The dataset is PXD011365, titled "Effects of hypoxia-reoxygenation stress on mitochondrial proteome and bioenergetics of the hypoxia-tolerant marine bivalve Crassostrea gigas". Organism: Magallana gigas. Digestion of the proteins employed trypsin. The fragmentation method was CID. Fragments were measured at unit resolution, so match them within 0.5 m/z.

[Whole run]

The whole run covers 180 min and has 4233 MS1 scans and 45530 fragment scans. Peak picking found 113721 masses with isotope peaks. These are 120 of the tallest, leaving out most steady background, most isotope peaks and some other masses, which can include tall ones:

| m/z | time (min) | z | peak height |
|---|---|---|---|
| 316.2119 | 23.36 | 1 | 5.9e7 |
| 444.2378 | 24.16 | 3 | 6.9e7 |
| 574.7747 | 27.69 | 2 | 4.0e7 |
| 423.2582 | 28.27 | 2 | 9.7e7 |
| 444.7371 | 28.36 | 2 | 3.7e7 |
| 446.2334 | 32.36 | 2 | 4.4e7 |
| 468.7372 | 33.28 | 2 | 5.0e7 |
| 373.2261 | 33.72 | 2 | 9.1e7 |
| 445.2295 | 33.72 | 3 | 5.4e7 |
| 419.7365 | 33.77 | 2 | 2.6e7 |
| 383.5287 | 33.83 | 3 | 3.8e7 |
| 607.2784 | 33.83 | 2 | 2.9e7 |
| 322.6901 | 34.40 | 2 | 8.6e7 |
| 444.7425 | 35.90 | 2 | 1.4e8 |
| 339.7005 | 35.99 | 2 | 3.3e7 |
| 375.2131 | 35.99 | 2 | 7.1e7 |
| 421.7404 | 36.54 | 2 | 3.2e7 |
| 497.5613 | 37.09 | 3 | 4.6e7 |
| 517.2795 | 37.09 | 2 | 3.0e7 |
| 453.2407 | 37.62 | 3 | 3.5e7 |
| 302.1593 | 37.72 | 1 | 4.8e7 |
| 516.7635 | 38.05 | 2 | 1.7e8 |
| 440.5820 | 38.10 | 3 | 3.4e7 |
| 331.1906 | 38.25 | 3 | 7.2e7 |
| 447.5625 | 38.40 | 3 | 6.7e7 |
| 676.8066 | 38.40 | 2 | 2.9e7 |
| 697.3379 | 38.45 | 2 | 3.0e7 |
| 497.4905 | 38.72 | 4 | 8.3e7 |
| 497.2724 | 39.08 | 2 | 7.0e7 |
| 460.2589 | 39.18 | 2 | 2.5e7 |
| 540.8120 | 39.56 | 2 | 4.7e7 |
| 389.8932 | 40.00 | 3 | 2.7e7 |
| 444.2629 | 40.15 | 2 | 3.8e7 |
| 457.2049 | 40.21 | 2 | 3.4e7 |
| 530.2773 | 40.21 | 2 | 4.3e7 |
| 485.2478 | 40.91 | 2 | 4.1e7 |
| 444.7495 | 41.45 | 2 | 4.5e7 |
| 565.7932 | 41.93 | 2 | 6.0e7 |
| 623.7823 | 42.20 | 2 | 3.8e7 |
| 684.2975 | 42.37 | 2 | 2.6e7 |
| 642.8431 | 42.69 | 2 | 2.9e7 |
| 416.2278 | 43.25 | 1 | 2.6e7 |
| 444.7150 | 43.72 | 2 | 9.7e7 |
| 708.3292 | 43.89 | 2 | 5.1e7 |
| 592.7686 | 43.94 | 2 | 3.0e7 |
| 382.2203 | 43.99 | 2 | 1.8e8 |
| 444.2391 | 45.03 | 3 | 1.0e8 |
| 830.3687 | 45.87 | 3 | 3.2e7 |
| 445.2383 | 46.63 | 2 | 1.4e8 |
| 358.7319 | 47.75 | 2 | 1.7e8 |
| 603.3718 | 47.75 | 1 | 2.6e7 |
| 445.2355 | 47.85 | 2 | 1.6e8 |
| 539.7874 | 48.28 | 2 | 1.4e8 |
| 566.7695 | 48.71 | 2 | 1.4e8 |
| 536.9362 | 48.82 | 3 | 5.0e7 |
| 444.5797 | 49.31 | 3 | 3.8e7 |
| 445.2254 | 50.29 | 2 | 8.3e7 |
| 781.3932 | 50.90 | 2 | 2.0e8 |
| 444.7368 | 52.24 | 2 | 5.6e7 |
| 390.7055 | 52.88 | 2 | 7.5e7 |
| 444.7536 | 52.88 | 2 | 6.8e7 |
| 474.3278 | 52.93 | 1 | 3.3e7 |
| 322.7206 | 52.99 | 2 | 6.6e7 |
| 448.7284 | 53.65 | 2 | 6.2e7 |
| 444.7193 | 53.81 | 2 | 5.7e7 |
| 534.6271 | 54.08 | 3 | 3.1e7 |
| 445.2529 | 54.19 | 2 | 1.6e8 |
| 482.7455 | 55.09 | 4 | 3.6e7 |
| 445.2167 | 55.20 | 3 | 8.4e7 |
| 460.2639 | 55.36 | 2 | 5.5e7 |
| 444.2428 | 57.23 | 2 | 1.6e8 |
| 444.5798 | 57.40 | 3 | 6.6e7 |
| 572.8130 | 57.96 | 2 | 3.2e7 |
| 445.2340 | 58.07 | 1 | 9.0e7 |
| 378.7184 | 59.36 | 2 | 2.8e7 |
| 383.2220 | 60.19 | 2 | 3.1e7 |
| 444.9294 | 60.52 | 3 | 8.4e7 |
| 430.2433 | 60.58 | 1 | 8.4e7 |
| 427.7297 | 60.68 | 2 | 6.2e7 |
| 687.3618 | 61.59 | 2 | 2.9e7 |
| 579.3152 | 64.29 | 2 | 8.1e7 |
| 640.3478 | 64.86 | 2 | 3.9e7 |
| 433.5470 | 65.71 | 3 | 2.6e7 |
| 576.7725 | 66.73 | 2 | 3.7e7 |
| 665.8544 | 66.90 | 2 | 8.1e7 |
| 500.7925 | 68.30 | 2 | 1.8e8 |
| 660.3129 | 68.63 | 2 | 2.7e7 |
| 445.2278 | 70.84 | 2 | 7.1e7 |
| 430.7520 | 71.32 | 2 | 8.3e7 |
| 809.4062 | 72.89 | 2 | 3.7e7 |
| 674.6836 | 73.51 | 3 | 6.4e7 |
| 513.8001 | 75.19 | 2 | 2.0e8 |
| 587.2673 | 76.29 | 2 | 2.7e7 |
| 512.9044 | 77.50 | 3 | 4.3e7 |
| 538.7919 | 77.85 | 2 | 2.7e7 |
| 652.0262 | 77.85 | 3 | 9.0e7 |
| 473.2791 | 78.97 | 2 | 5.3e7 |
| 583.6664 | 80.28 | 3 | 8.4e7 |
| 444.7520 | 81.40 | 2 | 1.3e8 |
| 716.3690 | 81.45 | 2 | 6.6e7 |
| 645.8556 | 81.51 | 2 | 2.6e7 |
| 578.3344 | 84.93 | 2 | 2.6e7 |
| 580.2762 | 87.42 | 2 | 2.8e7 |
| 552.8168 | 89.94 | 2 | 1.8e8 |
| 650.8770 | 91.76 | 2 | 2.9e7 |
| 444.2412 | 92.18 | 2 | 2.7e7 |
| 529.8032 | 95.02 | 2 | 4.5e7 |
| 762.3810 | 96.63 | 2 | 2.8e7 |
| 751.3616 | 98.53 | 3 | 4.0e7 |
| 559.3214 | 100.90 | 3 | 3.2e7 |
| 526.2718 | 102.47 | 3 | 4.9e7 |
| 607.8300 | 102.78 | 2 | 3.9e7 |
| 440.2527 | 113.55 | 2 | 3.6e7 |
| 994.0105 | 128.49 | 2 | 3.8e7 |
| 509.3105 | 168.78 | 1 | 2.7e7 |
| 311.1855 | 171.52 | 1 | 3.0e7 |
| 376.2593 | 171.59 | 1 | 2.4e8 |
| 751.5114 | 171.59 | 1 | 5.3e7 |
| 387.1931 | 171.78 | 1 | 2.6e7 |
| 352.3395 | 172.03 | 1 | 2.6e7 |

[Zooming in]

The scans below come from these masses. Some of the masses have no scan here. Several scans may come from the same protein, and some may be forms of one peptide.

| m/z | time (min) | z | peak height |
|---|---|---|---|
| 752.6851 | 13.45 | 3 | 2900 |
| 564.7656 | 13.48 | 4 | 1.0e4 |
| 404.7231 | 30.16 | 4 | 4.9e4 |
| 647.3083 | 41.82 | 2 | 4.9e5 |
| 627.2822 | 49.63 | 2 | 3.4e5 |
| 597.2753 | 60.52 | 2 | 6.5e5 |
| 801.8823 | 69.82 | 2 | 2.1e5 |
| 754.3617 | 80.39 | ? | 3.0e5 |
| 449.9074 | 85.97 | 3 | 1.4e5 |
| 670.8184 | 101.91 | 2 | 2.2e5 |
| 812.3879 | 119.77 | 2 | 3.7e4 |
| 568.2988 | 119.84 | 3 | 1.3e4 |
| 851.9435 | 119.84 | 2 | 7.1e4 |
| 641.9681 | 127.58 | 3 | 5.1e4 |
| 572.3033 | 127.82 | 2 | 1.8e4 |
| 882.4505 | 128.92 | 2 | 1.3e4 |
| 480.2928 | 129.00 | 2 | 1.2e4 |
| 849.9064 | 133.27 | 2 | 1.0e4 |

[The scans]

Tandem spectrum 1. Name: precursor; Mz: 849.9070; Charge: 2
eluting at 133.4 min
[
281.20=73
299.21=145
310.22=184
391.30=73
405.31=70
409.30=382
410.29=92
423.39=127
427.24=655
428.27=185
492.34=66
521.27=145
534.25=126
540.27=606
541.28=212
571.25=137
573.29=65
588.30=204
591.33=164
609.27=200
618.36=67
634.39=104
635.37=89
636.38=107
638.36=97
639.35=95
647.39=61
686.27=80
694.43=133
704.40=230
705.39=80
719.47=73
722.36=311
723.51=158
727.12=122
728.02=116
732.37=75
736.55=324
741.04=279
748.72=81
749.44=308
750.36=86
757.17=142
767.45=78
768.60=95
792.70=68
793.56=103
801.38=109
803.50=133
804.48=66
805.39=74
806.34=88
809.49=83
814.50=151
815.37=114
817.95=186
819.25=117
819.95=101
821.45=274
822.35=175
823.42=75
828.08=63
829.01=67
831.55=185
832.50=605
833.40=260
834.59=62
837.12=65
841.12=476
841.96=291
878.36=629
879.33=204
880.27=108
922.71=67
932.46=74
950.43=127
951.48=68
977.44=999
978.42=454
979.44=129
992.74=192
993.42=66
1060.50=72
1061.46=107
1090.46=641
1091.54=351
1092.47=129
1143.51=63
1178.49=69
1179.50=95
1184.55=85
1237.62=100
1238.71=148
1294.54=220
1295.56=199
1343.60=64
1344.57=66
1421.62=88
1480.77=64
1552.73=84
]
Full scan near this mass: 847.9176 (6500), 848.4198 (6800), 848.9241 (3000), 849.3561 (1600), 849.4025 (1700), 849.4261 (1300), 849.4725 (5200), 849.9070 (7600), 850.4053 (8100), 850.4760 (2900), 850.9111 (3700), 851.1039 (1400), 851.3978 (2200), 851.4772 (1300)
Sequence: AFGEGFIVEDLNEMK
How sure: 99%
Other contenders: nothing close
From: thiopurine S-methyltransferase (A0A8W8K9T3, Magallana gigas)
Ion assignments: 405.31 b4 | 521.27 y4 | 591.33 b6-H2O | 609.27 b6 | 634.39 y5 | 704.40 b7-H2O | 705.39 b7-H2O 13C | 722.36 b7 | 723.51 b7 13C | 741.04 y13 2+ | 749.44 y6 | 750.36 y6 13C | 803.50 b8-H2O | 804.48 b8-H2O 13C | 805.39 y14-H2O 2+ | 814.50 y14 2+ | 821.45 b8 | 822.35 b8 13C | 841.12 parent-H2O 2+ | 878.36 y7 | 879.33 y7 13C | 932.46 b9-H2O | 950.43 b9 | 951.48 b9 13C | 977.44 y8 | 978.42 y8 13C | 1090.46 y9 | 1091.54 y9 13C | 1178.49 b11 | 1237.62 y10 | 1294.54 y11 | 1295.56 y11 13C | 1421.62 b13 | 1480.77 y13 | 1552.73 b14

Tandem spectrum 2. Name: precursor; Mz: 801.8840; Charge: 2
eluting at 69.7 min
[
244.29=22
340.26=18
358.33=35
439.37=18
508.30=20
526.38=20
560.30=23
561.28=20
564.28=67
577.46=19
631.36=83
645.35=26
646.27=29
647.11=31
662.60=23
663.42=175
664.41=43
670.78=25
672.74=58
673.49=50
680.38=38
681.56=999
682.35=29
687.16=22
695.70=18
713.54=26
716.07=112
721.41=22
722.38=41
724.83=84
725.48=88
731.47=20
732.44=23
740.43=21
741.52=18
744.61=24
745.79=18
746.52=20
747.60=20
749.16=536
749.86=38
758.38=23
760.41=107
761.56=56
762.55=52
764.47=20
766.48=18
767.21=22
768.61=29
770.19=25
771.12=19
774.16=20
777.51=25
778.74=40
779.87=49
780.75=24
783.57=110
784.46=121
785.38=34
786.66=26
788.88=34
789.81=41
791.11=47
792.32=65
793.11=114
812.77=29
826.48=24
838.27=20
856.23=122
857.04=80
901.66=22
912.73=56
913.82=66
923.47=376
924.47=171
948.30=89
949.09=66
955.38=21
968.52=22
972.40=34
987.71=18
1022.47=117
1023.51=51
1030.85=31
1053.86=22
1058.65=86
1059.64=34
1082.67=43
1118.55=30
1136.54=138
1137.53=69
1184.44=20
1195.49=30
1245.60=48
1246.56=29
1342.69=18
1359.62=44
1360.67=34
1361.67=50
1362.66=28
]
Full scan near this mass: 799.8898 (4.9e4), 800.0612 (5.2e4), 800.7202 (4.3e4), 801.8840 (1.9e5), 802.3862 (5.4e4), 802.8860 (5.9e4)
Sequence: GPSPQNVYEC[Carbamidomethyl]INPK
How sure: 99%
Other contenders: nothing close
From: Copine-8 (CGI_10026413, K1RJI9, Magallana gigas)
Ion assignments: 244.29 y2 | 340.26 y3-H2O | 358.33 y3 | 564.28 b6-NH3 | 631.36 y5 | 663.42 b7-NH3 | 664.41 b7-NH3 13C | 680.38 b7 | 681.56 y11 2+ | 716.07 y12-H2O 2+ | 724.83 y12 2+ | 760.41 y6 | 761.56 y6 13C | 793.11 parent-H2O 2+ | 826.48 b8-NH3 | 923.47 y7 | 924.47 y7 13C | 955.38 b9-NH3 | 972.40 b9 | 1022.47 y8 | 1023.51 y8 13C | 1118.55 y9-H2O | 1136.54 y9 | 1137.53 y9 13C | 1245.60 b11 | 1359.62 b12 | 1360.67 b12 13C | 1361.67 y11 | 1362.66 y11 13C

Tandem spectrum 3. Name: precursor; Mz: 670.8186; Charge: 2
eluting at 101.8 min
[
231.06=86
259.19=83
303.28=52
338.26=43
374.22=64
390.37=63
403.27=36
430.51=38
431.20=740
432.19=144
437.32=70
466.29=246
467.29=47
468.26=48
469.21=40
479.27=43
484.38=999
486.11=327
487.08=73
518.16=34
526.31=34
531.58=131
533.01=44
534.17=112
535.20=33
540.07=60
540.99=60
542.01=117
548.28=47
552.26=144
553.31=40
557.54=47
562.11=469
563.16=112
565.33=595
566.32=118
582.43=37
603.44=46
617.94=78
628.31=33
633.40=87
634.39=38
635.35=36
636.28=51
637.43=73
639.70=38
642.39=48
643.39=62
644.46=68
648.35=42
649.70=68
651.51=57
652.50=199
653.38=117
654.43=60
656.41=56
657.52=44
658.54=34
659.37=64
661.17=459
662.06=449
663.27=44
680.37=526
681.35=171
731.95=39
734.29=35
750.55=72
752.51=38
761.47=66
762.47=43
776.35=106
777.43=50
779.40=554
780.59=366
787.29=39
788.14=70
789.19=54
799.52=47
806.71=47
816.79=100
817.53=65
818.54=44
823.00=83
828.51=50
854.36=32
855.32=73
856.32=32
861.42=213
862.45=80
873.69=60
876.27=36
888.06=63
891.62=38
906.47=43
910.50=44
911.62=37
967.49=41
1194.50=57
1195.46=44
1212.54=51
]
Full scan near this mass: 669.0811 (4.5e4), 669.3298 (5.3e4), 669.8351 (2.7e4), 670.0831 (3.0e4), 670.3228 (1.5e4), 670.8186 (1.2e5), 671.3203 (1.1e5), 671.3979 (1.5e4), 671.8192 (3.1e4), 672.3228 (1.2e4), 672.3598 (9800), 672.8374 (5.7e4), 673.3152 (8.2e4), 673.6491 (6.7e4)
Sequence: not identified

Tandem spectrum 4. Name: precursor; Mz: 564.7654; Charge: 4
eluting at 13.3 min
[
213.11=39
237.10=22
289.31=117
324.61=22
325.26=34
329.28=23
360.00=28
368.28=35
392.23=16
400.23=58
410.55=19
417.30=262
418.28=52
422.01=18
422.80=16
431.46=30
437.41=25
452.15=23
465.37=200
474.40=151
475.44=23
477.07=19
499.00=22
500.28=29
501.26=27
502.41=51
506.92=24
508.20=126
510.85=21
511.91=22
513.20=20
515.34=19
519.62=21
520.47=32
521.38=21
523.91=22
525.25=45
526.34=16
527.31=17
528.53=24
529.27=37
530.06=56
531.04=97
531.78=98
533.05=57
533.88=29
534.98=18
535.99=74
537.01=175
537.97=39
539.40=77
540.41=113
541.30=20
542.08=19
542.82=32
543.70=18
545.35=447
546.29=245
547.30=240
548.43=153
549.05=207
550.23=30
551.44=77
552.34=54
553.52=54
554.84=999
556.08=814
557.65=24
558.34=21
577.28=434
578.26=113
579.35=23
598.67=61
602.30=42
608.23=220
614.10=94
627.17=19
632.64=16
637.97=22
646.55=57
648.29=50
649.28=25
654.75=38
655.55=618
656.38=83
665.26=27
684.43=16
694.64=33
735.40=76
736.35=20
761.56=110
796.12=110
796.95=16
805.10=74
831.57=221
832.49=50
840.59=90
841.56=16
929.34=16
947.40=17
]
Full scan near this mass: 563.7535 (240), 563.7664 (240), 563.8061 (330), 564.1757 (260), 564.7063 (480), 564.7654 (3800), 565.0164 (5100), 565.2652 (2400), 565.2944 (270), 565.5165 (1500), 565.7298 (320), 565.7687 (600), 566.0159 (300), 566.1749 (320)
Sequence: TSSQKPHSLQTNPDSAC[Carbamidomethyl]GNAR
How sure: 99%
Other contenders: nothing close
From: TIR domain-containing protein (A0A8W8I7F0, Magallana gigas)
Ion assignments: 289.31 y5 2+ | 417.30 y4 | 418.28 y4 13C | 474.40 y9 2+ | 508.20 b14 3+ | 537.01 b15 3+ | 577.28 y5 | 578.26 y5 13C | 614.10 b17 3+ | 648.29 y6 | 649.28 y6 13C | 655.55 b12 2+ | 735.40 y7 | 736.35 y7 13C | 761.56 b14 2+ | 796.12 b15-H2O 2+ | 831.57 b16-H2O 2+ | 840.59 b16 2+

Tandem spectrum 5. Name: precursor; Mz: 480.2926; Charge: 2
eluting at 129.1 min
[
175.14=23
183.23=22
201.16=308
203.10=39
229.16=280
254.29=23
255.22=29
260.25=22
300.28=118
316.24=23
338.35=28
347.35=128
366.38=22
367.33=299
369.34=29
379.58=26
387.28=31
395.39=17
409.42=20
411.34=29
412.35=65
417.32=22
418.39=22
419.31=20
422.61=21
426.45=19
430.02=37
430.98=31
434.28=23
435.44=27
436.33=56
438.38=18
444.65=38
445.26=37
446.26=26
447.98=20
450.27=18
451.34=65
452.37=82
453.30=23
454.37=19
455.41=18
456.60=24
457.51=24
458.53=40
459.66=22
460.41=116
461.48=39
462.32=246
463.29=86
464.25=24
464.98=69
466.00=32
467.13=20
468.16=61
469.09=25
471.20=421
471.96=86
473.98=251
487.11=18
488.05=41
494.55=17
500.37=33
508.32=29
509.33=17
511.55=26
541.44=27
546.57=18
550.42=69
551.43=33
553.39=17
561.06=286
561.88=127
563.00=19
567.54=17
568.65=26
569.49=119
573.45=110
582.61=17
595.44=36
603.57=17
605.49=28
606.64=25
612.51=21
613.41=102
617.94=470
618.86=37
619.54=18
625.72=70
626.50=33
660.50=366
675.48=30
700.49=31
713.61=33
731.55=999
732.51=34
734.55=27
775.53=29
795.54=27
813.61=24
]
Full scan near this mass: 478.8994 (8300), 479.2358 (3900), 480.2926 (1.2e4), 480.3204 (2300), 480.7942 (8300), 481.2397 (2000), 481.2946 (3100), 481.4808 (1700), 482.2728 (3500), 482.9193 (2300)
Sequence: DLASLLSIK
How sure: 99%
Other contenders: nothing close
From: Transmembrane protein 214 (A0A8W8IVW9, Magallana gigas)
Ion assignments: 201.16 a2 | 229.16 b2 | 260.25 y2 | 300.28 b3 | 347.35 y3 | 369.34 b4-H2O | 387.28 b4 | 460.41 y4 | 461.48 y4 13C | 471.20 parent-H2O 2+ | 500.37 b5 | 573.45 y5 | 595.44 b6-H2O | 613.41 b6 | 660.50 y6 | 700.49 b7 | 731.55 y7 | 732.51 y7 13C | 795.54 b8-H2O | 813.61 b8

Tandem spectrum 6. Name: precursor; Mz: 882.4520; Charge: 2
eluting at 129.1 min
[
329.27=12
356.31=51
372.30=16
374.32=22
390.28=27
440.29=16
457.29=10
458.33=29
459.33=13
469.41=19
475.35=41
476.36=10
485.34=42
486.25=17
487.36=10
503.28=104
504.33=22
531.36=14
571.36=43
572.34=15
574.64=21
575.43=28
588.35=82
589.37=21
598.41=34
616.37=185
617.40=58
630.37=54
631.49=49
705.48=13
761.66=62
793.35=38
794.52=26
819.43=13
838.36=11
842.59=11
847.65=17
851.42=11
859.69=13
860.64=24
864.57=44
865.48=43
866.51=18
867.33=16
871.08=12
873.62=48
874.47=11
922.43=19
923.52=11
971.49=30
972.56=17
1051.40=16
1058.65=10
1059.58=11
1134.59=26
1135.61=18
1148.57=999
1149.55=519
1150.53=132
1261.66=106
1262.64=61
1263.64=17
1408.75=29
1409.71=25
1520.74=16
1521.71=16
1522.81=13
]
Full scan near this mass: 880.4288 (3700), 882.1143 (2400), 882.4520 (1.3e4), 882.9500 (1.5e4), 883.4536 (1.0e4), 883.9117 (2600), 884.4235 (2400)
Sequence: LELFLPEEYPMSAPK
How sure: 99%
Other contenders: nothing close
From: UBC core domain-containing protein (A0A8W8LWR9, Magallana gigas)
Ion assignments: 356.31 b3 | 475.35 a4 | 485.34 b4-H2O | 486.25 b4-H2O 13C | 503.28 b4 | 504.33 b4 13C | 588.35 a5 | 598.41 b5-H2O | 616.37 b5 | 617.40 b5 13C | 630.37 y6 | 761.66 y13 2+ | 793.35 y7 | 873.62 parent-H2O 2+ | 971.49 b8 | 972.56 b8 13C | 1134.59 b9 | 1135.61 b9 13C | 1148.57 y10 | 1149.55 y10 13C | 1261.66 y11 | 1262.64 y11 13C | 1408.75 y12 | 1409.71 y12 13C | 1520.74 b13 | 1521.71 b13 13C

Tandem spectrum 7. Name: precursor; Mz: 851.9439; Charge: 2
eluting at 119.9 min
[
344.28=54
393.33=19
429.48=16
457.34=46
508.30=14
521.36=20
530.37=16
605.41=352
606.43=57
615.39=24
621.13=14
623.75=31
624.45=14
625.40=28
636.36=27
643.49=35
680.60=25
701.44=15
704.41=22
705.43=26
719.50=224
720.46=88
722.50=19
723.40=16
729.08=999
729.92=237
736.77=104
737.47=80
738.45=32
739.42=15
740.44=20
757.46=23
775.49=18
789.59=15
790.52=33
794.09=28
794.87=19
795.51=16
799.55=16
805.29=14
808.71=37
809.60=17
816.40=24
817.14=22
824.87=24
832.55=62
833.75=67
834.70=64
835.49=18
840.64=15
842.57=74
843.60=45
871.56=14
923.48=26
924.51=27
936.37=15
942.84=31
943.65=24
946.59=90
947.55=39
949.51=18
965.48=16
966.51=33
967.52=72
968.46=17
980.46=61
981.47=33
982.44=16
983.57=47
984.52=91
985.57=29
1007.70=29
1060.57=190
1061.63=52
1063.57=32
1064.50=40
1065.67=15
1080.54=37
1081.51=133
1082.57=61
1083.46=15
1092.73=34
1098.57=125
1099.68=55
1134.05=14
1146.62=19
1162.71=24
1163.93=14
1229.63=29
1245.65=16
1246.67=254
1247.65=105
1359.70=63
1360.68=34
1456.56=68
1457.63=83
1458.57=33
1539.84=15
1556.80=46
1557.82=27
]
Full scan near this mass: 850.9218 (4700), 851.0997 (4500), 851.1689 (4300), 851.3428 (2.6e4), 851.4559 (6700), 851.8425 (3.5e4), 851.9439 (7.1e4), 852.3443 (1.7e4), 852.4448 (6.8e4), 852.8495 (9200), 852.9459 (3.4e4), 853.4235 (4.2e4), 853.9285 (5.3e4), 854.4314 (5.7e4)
Sequence: TEIIWNNLNPDFVK
How sure: 99%
Other contenders: nothing close
From: Copine-8 (CGI_10026413, K1RJI9, Magallana gigas)
Ion assignments: 344.28 b3 | 393.33 y3 | 457.34 b4 | 508.30 y4 | 605.41 y5 | 606.43 y5 13C | 615.39 a5 | 625.40 b5-H2O | 643.49 b5 | 719.50 y6 | 720.46 y6 13C | 736.77 y12 2+ | 740.44 b6-NH3 | 757.46 b6 | 832.55 y7 | 946.59 y8 | 947.55 y8 13C | 966.51 b8-H2O | 967.52 b8-NH3 | 968.46 b8-NH3 13C | 984.52 b8 | 985.57 b8 13C | 1060.57 y9 | 1061.63 y9 13C | 1080.54 b9-H2O | 1081.51 b9-NH3 | 1082.57 b9-NH3 13C | 1098.57 b9 | 1099.68 b9 13C | 1229.63 y10-NH3 | 1246.67 y10 | 1247.65 y10 13C | 1359.70 y11 | 1360.68 y11 13C | 1457.63 b12 | 1458.57 b12 13C | 1556.80 b13 | 1557.82 b13 13C

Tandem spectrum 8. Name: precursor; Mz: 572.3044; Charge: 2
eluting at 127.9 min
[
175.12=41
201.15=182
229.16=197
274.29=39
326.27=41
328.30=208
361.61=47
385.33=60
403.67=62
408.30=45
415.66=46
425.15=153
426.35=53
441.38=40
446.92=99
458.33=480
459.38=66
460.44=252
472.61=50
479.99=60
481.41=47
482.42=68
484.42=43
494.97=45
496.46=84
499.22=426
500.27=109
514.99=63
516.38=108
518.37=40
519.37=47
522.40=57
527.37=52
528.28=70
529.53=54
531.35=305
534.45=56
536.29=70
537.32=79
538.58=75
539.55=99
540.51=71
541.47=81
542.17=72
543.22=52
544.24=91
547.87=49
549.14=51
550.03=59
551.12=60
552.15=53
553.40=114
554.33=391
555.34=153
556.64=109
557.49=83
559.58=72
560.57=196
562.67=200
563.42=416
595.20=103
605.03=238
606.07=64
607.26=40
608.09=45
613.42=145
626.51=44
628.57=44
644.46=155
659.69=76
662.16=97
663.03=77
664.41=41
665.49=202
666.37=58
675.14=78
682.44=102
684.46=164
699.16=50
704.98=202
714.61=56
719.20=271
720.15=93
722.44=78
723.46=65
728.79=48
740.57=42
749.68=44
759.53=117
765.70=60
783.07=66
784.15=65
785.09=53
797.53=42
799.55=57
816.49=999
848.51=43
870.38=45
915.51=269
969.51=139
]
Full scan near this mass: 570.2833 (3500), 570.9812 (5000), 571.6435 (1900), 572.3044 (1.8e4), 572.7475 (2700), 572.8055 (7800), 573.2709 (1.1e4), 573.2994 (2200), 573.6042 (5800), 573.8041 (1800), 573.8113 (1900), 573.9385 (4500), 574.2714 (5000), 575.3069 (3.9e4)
Sequence: DLVGDLADAVR
How sure: 99%
Other contenders: nothing close
From: alpha-L-fucosidase (CGI_10013765, K1QFV3, Magallana gigas)
Ion assignments: 175.12 y1 | 201.15 a2 | 229.16 b2 | 274.29 y2 | 328.30 b3 | 385.33 b4 | 458.33 y9 2+ | 460.44 y4 | 531.35 y5 | 563.42 parent-H2O 2+ | 613.42 b6 | 626.51 y6-H2O | 644.46 y6 | 684.46 b7 | 759.53 y7 | 816.49 y8 | 915.51 y9 | 969.51 b10

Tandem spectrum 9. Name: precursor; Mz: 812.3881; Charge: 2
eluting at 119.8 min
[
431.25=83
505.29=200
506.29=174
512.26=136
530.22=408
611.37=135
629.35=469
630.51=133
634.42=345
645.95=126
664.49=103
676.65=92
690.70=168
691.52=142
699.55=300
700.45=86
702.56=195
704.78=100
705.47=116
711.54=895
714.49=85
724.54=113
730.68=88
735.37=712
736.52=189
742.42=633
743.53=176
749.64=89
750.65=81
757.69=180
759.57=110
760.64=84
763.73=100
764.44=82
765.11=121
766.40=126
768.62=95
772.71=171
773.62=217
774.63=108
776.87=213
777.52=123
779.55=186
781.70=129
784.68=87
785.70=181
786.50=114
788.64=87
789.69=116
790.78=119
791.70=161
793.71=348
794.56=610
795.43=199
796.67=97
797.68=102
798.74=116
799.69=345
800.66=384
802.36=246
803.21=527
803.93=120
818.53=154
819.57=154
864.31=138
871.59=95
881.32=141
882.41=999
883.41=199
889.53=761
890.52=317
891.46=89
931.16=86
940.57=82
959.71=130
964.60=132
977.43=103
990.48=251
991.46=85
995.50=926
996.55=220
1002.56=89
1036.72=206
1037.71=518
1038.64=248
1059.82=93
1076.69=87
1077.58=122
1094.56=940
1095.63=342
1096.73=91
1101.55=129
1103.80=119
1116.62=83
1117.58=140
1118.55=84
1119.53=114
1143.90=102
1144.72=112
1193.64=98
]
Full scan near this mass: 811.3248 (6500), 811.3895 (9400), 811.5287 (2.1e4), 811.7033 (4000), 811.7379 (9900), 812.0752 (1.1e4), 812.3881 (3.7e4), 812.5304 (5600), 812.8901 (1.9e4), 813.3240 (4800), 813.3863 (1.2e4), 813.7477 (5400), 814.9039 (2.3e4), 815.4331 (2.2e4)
Sequence: SDPMVVLFTEDQSR
How sure: 99%
Other contenders: nothing close
From: Copine-8 (CGI_10026413, K1RJI9, Magallana gigas)
Ion assignments: 431.25 b4 | 505.29 y4 | 512.26 b5-H2O | 530.22 b5 | 611.37 b6-H2O | 629.35 b6 | 630.51 b6 13C | 634.42 y5 | 711.54 y12 2+ | 735.37 y6 | 736.52 y6 13C | 742.42 b7 | 743.53 b7 13C | 803.21 parent-H2O 2+ | 882.41 y7 | 883.41 y7 13C | 889.53 b8 | 890.52 b8 13C | 990.48 b9 | 991.46 b9 13C | 995.50 y8 | 996.55 y8 13C | 1077.58 y9-NH3 | 1094.56 y9 | 1095.63 y9 13C | 1101.55 b10-H2O | 1119.53 b10 | 1193.64 y10

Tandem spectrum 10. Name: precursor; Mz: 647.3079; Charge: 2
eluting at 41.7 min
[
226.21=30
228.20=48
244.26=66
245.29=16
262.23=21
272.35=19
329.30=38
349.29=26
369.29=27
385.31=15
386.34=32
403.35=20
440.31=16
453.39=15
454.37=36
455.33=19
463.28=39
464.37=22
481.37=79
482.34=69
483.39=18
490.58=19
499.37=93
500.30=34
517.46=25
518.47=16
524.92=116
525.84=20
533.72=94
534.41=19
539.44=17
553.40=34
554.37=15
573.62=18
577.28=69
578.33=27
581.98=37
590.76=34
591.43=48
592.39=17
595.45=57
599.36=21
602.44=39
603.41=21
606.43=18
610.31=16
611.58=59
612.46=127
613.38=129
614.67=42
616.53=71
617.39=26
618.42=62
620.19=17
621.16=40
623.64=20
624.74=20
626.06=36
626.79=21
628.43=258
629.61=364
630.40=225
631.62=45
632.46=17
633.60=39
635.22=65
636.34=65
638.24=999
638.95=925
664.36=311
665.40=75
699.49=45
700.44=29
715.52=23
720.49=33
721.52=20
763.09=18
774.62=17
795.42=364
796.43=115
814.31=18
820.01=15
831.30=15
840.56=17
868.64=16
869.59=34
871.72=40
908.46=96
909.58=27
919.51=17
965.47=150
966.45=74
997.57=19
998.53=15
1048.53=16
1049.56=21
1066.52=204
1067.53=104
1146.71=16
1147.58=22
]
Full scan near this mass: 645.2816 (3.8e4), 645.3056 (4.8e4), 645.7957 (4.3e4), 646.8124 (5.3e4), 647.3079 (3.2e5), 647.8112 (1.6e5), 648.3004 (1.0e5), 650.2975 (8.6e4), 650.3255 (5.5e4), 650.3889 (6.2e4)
Sequence: LNTGLMSNNSDK
How sure: 99%
Other contenders: nothing close
From: BSD domain-containing protein (A0A8W8HY89, Magallana gigas)
Ion assignments: 228.20 b2 | 244.26 y2-H2O | 262.23 y2 | 329.30 b3 | 349.29 y3 | 369.29 b4-NH3 | 386.34 b4 | 463.28 y4 | 481.37 b5-H2O | 499.37 b5 | 500.30 b5 13C | 524.92 y10-H2O 2+ | 533.72 y10 2+ | 577.28 y5 | 578.33 y5 13C | 612.46 b6-H2O | 613.38 b6-NH3 | 630.40 b6 | 638.24 parent-H2O 2+ | 664.36 y6 | 665.40 y6 13C | 699.49 b7-H2O | 795.42 y7 | 796.43 y7 13C | 908.46 y8 | 909.58 y8 13C | 965.47 y9 | 966.45 y9 13C | 1049.56 y10-NH3 | 1066.52 y10 | 1067.53 y10 13C | 1147.58 b11

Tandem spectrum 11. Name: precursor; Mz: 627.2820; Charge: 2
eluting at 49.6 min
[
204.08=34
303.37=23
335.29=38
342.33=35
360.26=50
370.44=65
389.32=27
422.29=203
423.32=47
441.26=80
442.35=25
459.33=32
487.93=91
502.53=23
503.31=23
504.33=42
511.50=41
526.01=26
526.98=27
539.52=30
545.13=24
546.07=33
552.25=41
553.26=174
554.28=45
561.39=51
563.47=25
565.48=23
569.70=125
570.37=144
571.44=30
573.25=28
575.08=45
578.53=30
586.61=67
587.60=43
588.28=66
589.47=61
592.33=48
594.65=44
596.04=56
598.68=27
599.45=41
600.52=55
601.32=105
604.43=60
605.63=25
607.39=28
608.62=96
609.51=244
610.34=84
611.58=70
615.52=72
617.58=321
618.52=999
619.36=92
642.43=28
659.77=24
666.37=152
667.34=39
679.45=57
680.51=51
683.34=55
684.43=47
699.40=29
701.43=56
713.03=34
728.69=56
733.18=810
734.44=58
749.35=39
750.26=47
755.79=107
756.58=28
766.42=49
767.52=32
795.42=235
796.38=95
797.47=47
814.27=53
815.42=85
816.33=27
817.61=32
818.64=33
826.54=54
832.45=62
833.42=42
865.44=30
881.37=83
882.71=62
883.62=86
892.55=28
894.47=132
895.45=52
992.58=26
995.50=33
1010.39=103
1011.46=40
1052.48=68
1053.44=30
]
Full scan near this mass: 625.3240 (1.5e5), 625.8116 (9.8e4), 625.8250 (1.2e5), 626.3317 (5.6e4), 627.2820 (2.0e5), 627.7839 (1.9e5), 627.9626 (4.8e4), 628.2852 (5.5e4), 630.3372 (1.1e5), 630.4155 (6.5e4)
Sequence: NSGTVELMSC[Carbamidomethyl]R
How sure: 99%
Other contenders: nothing close
From: Copine-8 (CGI_10026413, K1RJI9, Magallana gigas)
Ion assignments: 335.29 y2 | 360.26 b4 | 422.29 y3 | 423.32 y3 13C | 441.26 b5-H2O | 442.35 b5-H2O 13C | 459.33 b5 | 553.26 y4 | 554.28 y4 13C | 570.37 y10 2+ or b6-H2O | 588.28 b6 | 618.52 parent-H2O 2+ | 666.37 y5 | 667.34 y5 13C | 683.34 b7-H2O | 701.43 b7 | 795.42 y6 | 796.38 y6 13C | 815.42 b8-NH3 | 816.33 b8-NH3 13C | 832.45 b8 | 833.42 b8 13C | 894.47 y7 | 895.45 y7 13C | 995.50 y8 | 1052.48 y9 | 1053.44 y9 13C

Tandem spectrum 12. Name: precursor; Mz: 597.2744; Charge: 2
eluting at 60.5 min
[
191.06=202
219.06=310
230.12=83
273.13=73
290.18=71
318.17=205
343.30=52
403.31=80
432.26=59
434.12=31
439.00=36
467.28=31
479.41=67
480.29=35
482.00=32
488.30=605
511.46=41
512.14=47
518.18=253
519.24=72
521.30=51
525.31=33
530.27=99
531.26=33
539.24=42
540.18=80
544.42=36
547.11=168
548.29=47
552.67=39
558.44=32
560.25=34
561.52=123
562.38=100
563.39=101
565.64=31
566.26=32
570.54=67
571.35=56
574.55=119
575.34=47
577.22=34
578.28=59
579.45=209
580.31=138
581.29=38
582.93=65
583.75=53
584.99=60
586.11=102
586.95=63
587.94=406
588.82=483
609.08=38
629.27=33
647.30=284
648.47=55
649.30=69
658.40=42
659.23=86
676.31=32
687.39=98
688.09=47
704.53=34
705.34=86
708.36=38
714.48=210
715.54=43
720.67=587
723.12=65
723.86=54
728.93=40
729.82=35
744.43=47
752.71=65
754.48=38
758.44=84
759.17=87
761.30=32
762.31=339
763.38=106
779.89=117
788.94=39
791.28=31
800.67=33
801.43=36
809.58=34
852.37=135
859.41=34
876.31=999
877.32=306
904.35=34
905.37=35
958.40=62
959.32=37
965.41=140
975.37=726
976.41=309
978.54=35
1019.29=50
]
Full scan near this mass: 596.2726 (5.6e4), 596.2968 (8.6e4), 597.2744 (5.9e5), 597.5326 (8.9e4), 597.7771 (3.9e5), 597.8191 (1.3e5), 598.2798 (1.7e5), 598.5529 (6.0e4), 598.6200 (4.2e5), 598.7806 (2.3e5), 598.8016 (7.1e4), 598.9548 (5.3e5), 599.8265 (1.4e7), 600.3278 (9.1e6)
Sequence: AFVNDEDLDR
How sure: 99%
Other contenders: nothing close
From: Uncharacterized protein (A0A8W8MC12, Magallana gigas)
Ion assignments: 191.06 a2 | 219.06 b2 | 318.17 b3 | 403.31 y3 | 432.26 b4 | 488.30 y8 2+ | 518.18 y4 | 530.27 b5-NH3 | 531.26 b5-NH3 13C | 547.11 b5 | 548.29 b5 13C | 587.94 parent-H2O 2+ | 629.27 y5-H2O | 647.30 y5 | 648.47 y5 13C | 659.23 b6-NH3 | 676.31 b6 | 762.31 y6 | 763.38 y6 13C | 791.28 b7 | 876.31 y7 | 877.32 y7 13C | 904.35 b8 | 958.40 y8-NH3 | 959.32 y8-NH3 13C | 975.37 y8 | 976.41 y8 13C | 1019.29 b9

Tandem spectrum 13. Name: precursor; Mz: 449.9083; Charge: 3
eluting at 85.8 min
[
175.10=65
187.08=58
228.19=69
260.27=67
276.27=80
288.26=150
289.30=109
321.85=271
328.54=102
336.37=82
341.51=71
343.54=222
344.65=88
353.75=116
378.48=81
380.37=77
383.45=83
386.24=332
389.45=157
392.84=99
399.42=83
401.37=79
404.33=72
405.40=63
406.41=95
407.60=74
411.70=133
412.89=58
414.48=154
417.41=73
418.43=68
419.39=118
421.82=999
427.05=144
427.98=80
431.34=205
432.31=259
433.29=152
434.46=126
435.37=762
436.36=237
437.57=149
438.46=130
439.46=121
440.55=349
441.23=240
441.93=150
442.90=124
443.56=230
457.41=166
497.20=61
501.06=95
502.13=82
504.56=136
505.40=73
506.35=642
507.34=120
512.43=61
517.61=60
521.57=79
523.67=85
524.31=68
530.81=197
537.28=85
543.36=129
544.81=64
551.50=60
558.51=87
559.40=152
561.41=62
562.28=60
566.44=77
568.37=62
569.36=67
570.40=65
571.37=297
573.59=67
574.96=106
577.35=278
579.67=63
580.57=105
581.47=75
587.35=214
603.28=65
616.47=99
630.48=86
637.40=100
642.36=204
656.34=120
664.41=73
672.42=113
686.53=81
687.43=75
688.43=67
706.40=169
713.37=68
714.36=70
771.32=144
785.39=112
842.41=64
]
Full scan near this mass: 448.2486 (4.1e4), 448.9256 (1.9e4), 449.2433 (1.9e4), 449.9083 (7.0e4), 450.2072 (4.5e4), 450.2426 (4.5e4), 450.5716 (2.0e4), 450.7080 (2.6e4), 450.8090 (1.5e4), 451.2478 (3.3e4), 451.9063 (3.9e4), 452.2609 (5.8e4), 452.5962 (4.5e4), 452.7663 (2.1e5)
Sequence: KMPDVAEAAFLR
How sure: 99%
Other contenders: nothing close
From: Ion transport domain-containing protein (A0A8W8JLH0, Magallana gigas)
Ion assignments: 175.10 y1 | 260.27 b2 | 288.26 y2 | 321.85 b6 2+ | 353.75 y6 2+ | 386.24 b7 2+ | 389.45 y7 2+ | 421.82 b8 2+ | 435.37 y3 | 436.36 y3 13C | 457.41 b9 2+ | 506.35 y4 | 507.34 y4 13C | 530.81 b10 2+ | 543.36 a5 | 544.81 y10 2+ | 559.40 y5-H2O | 571.37 b5 | 577.35 y5 | 587.35 b11 2+ | 642.36 b6 | 706.40 y6 | 771.32 b7 | 842.41 b8

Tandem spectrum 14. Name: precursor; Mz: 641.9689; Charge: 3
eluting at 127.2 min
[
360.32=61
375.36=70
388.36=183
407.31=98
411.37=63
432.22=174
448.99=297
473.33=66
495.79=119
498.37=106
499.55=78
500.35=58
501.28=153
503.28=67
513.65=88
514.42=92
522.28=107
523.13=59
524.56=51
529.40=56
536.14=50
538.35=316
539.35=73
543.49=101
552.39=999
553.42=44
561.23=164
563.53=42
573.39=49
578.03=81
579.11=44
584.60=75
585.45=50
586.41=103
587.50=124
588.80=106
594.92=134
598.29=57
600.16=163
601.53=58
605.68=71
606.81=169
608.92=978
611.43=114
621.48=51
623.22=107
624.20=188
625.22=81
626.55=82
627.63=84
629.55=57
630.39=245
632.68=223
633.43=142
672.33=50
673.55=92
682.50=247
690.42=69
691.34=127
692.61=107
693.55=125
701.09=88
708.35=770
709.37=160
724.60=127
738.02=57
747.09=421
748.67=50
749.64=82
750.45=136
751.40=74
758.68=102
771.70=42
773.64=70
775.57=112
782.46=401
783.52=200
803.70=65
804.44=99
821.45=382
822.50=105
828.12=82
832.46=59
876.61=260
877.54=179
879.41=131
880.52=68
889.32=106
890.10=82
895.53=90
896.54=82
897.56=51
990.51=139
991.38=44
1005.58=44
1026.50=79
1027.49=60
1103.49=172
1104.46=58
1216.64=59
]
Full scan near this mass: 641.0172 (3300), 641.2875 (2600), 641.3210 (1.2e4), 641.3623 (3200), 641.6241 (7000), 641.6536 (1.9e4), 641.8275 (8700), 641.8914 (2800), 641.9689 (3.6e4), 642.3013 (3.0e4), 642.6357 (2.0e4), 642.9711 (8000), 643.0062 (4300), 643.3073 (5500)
Sequence: DHSYPFENLIFEGGGNK
How sure: 99%
Other contenders: nothing close
From: Uncharacterized protein (A0A8W8MC12, Magallana gigas)
Ion assignments: 411.37 y8 2+ | 432.22 y5 | 495.79 b8 2+ | 503.28 b4 | 552.39 b9 2+ | 561.23 y6 | 600.16 b5 | 608.92 b10 2+ | 682.50 b11 2+ | 690.42 y7-H2O | 691.34 y7-NH3 | 708.35 y7 | 709.37 y7 13C | 747.09 b12 2+ | 775.57 b13 2+ | 821.45 y8 | 822.50 y8 13C | 832.46 b15 2+ | 889.32 b16 2+ | 1103.49 b9 | 1104.46 b9 13C | 1216.64 b10

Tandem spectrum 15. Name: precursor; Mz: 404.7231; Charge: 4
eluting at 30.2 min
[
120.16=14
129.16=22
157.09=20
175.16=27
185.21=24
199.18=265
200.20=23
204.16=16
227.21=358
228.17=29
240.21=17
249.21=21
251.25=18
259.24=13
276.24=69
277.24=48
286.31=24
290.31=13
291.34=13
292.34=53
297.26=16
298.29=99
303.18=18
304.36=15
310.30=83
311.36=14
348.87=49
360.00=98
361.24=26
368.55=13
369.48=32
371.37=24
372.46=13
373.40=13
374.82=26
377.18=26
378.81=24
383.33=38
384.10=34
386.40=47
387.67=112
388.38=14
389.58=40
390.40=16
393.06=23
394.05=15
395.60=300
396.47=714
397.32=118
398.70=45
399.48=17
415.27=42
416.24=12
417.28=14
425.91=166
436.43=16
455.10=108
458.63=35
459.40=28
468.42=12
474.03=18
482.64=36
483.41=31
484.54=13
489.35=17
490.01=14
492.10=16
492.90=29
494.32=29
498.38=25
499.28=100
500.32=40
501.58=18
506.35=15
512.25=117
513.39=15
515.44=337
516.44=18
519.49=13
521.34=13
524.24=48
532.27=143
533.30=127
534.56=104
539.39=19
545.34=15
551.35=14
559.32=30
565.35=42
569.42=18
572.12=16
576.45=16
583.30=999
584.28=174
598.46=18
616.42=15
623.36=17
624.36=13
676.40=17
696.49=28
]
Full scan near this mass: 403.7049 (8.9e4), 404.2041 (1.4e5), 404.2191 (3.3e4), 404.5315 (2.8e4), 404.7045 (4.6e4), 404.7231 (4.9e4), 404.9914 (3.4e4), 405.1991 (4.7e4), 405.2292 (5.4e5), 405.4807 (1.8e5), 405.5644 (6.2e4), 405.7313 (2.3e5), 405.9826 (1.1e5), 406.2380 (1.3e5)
Sequence: no peptide assigned

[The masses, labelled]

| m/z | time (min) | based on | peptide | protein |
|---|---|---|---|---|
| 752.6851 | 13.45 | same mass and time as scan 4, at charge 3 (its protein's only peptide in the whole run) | TSSQKPHSLQTNPDSAC[Carbamidomethyl]GNAR | TIR domain-containing protein (A0A8W8I7F0) (rests on one peptide) |
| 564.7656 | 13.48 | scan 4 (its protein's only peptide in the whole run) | TSSQKPHSLQTNPDSAC[Carbamidomethyl]GNAR | TIR domain-containing protein (A0A8W8I7F0) (rests on one peptide) |
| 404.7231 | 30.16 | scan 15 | unassigned | - |
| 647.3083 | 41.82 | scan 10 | LNTGLMSNNSDK | BSD domain-containing protein (A0A8W8HY89) |
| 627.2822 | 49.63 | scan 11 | NSGTVELMSC[Carbamidomethyl]R | Copine-8 (K1RJI9) |
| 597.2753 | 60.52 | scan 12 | AFVNDEDLDR | Uncharacterized protein (A0A8W8MC12) |
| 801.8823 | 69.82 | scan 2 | GPSPQNVYEC[Carbamidomethyl]INPK | Copine-8 (K1RJI9) |
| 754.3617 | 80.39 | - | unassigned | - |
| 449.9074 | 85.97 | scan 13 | KMPDVAEAAFLR | Ion transport domain-containing protein (A0A8W8JLH0) |
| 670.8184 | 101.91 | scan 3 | unassigned | - |
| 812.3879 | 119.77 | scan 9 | SDPMVVLFTEDQSR | Copine-8 (K1RJI9) |
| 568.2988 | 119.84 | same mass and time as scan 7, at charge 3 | TEIIWNNLNPDFVK | Copine-8 (K1RJI9) |
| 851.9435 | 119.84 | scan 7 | TEIIWNNLNPDFVK | Copine-8 (K1RJI9) |
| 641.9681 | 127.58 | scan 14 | DHSYPFENLIFEGGGNK | Uncharacterized protein (A0A8W8MC12) |
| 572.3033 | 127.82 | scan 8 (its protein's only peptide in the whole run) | DLVGDLADAVR | alpha-L-fucosidase (K1QFV3) (rests on one peptide) |
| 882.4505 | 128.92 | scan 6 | LELFLPEEYPMSAPK | UBC core domain-containing protein (A0A8W8LWR9) |
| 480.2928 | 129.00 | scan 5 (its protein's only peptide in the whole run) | DLASLLSIK | Transmembrane protein 214 (A0A8W8IVW9) (rests on one peptide) |
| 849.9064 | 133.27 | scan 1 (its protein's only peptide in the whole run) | AFGEGFIVEDLNEMK | thiopurine S-methyltransferase (A0A8W8K9T3) (rests on one peptide) |

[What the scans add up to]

- Scans 2, 7, 9 and 11: 4 peptides of Copine-8 (CGI_10026413, K1RJI9, Magallana gigas). These scans cover residues 36-49, 57-70, 247-260 and 271-281 of its 558 residues.
- Scans 12 and 14: 2 peptides of Uncharacterized protein (A0A8W8MC12, Magallana gigas). These scans cover residues 138-154 and 547-556 of its 675 residues.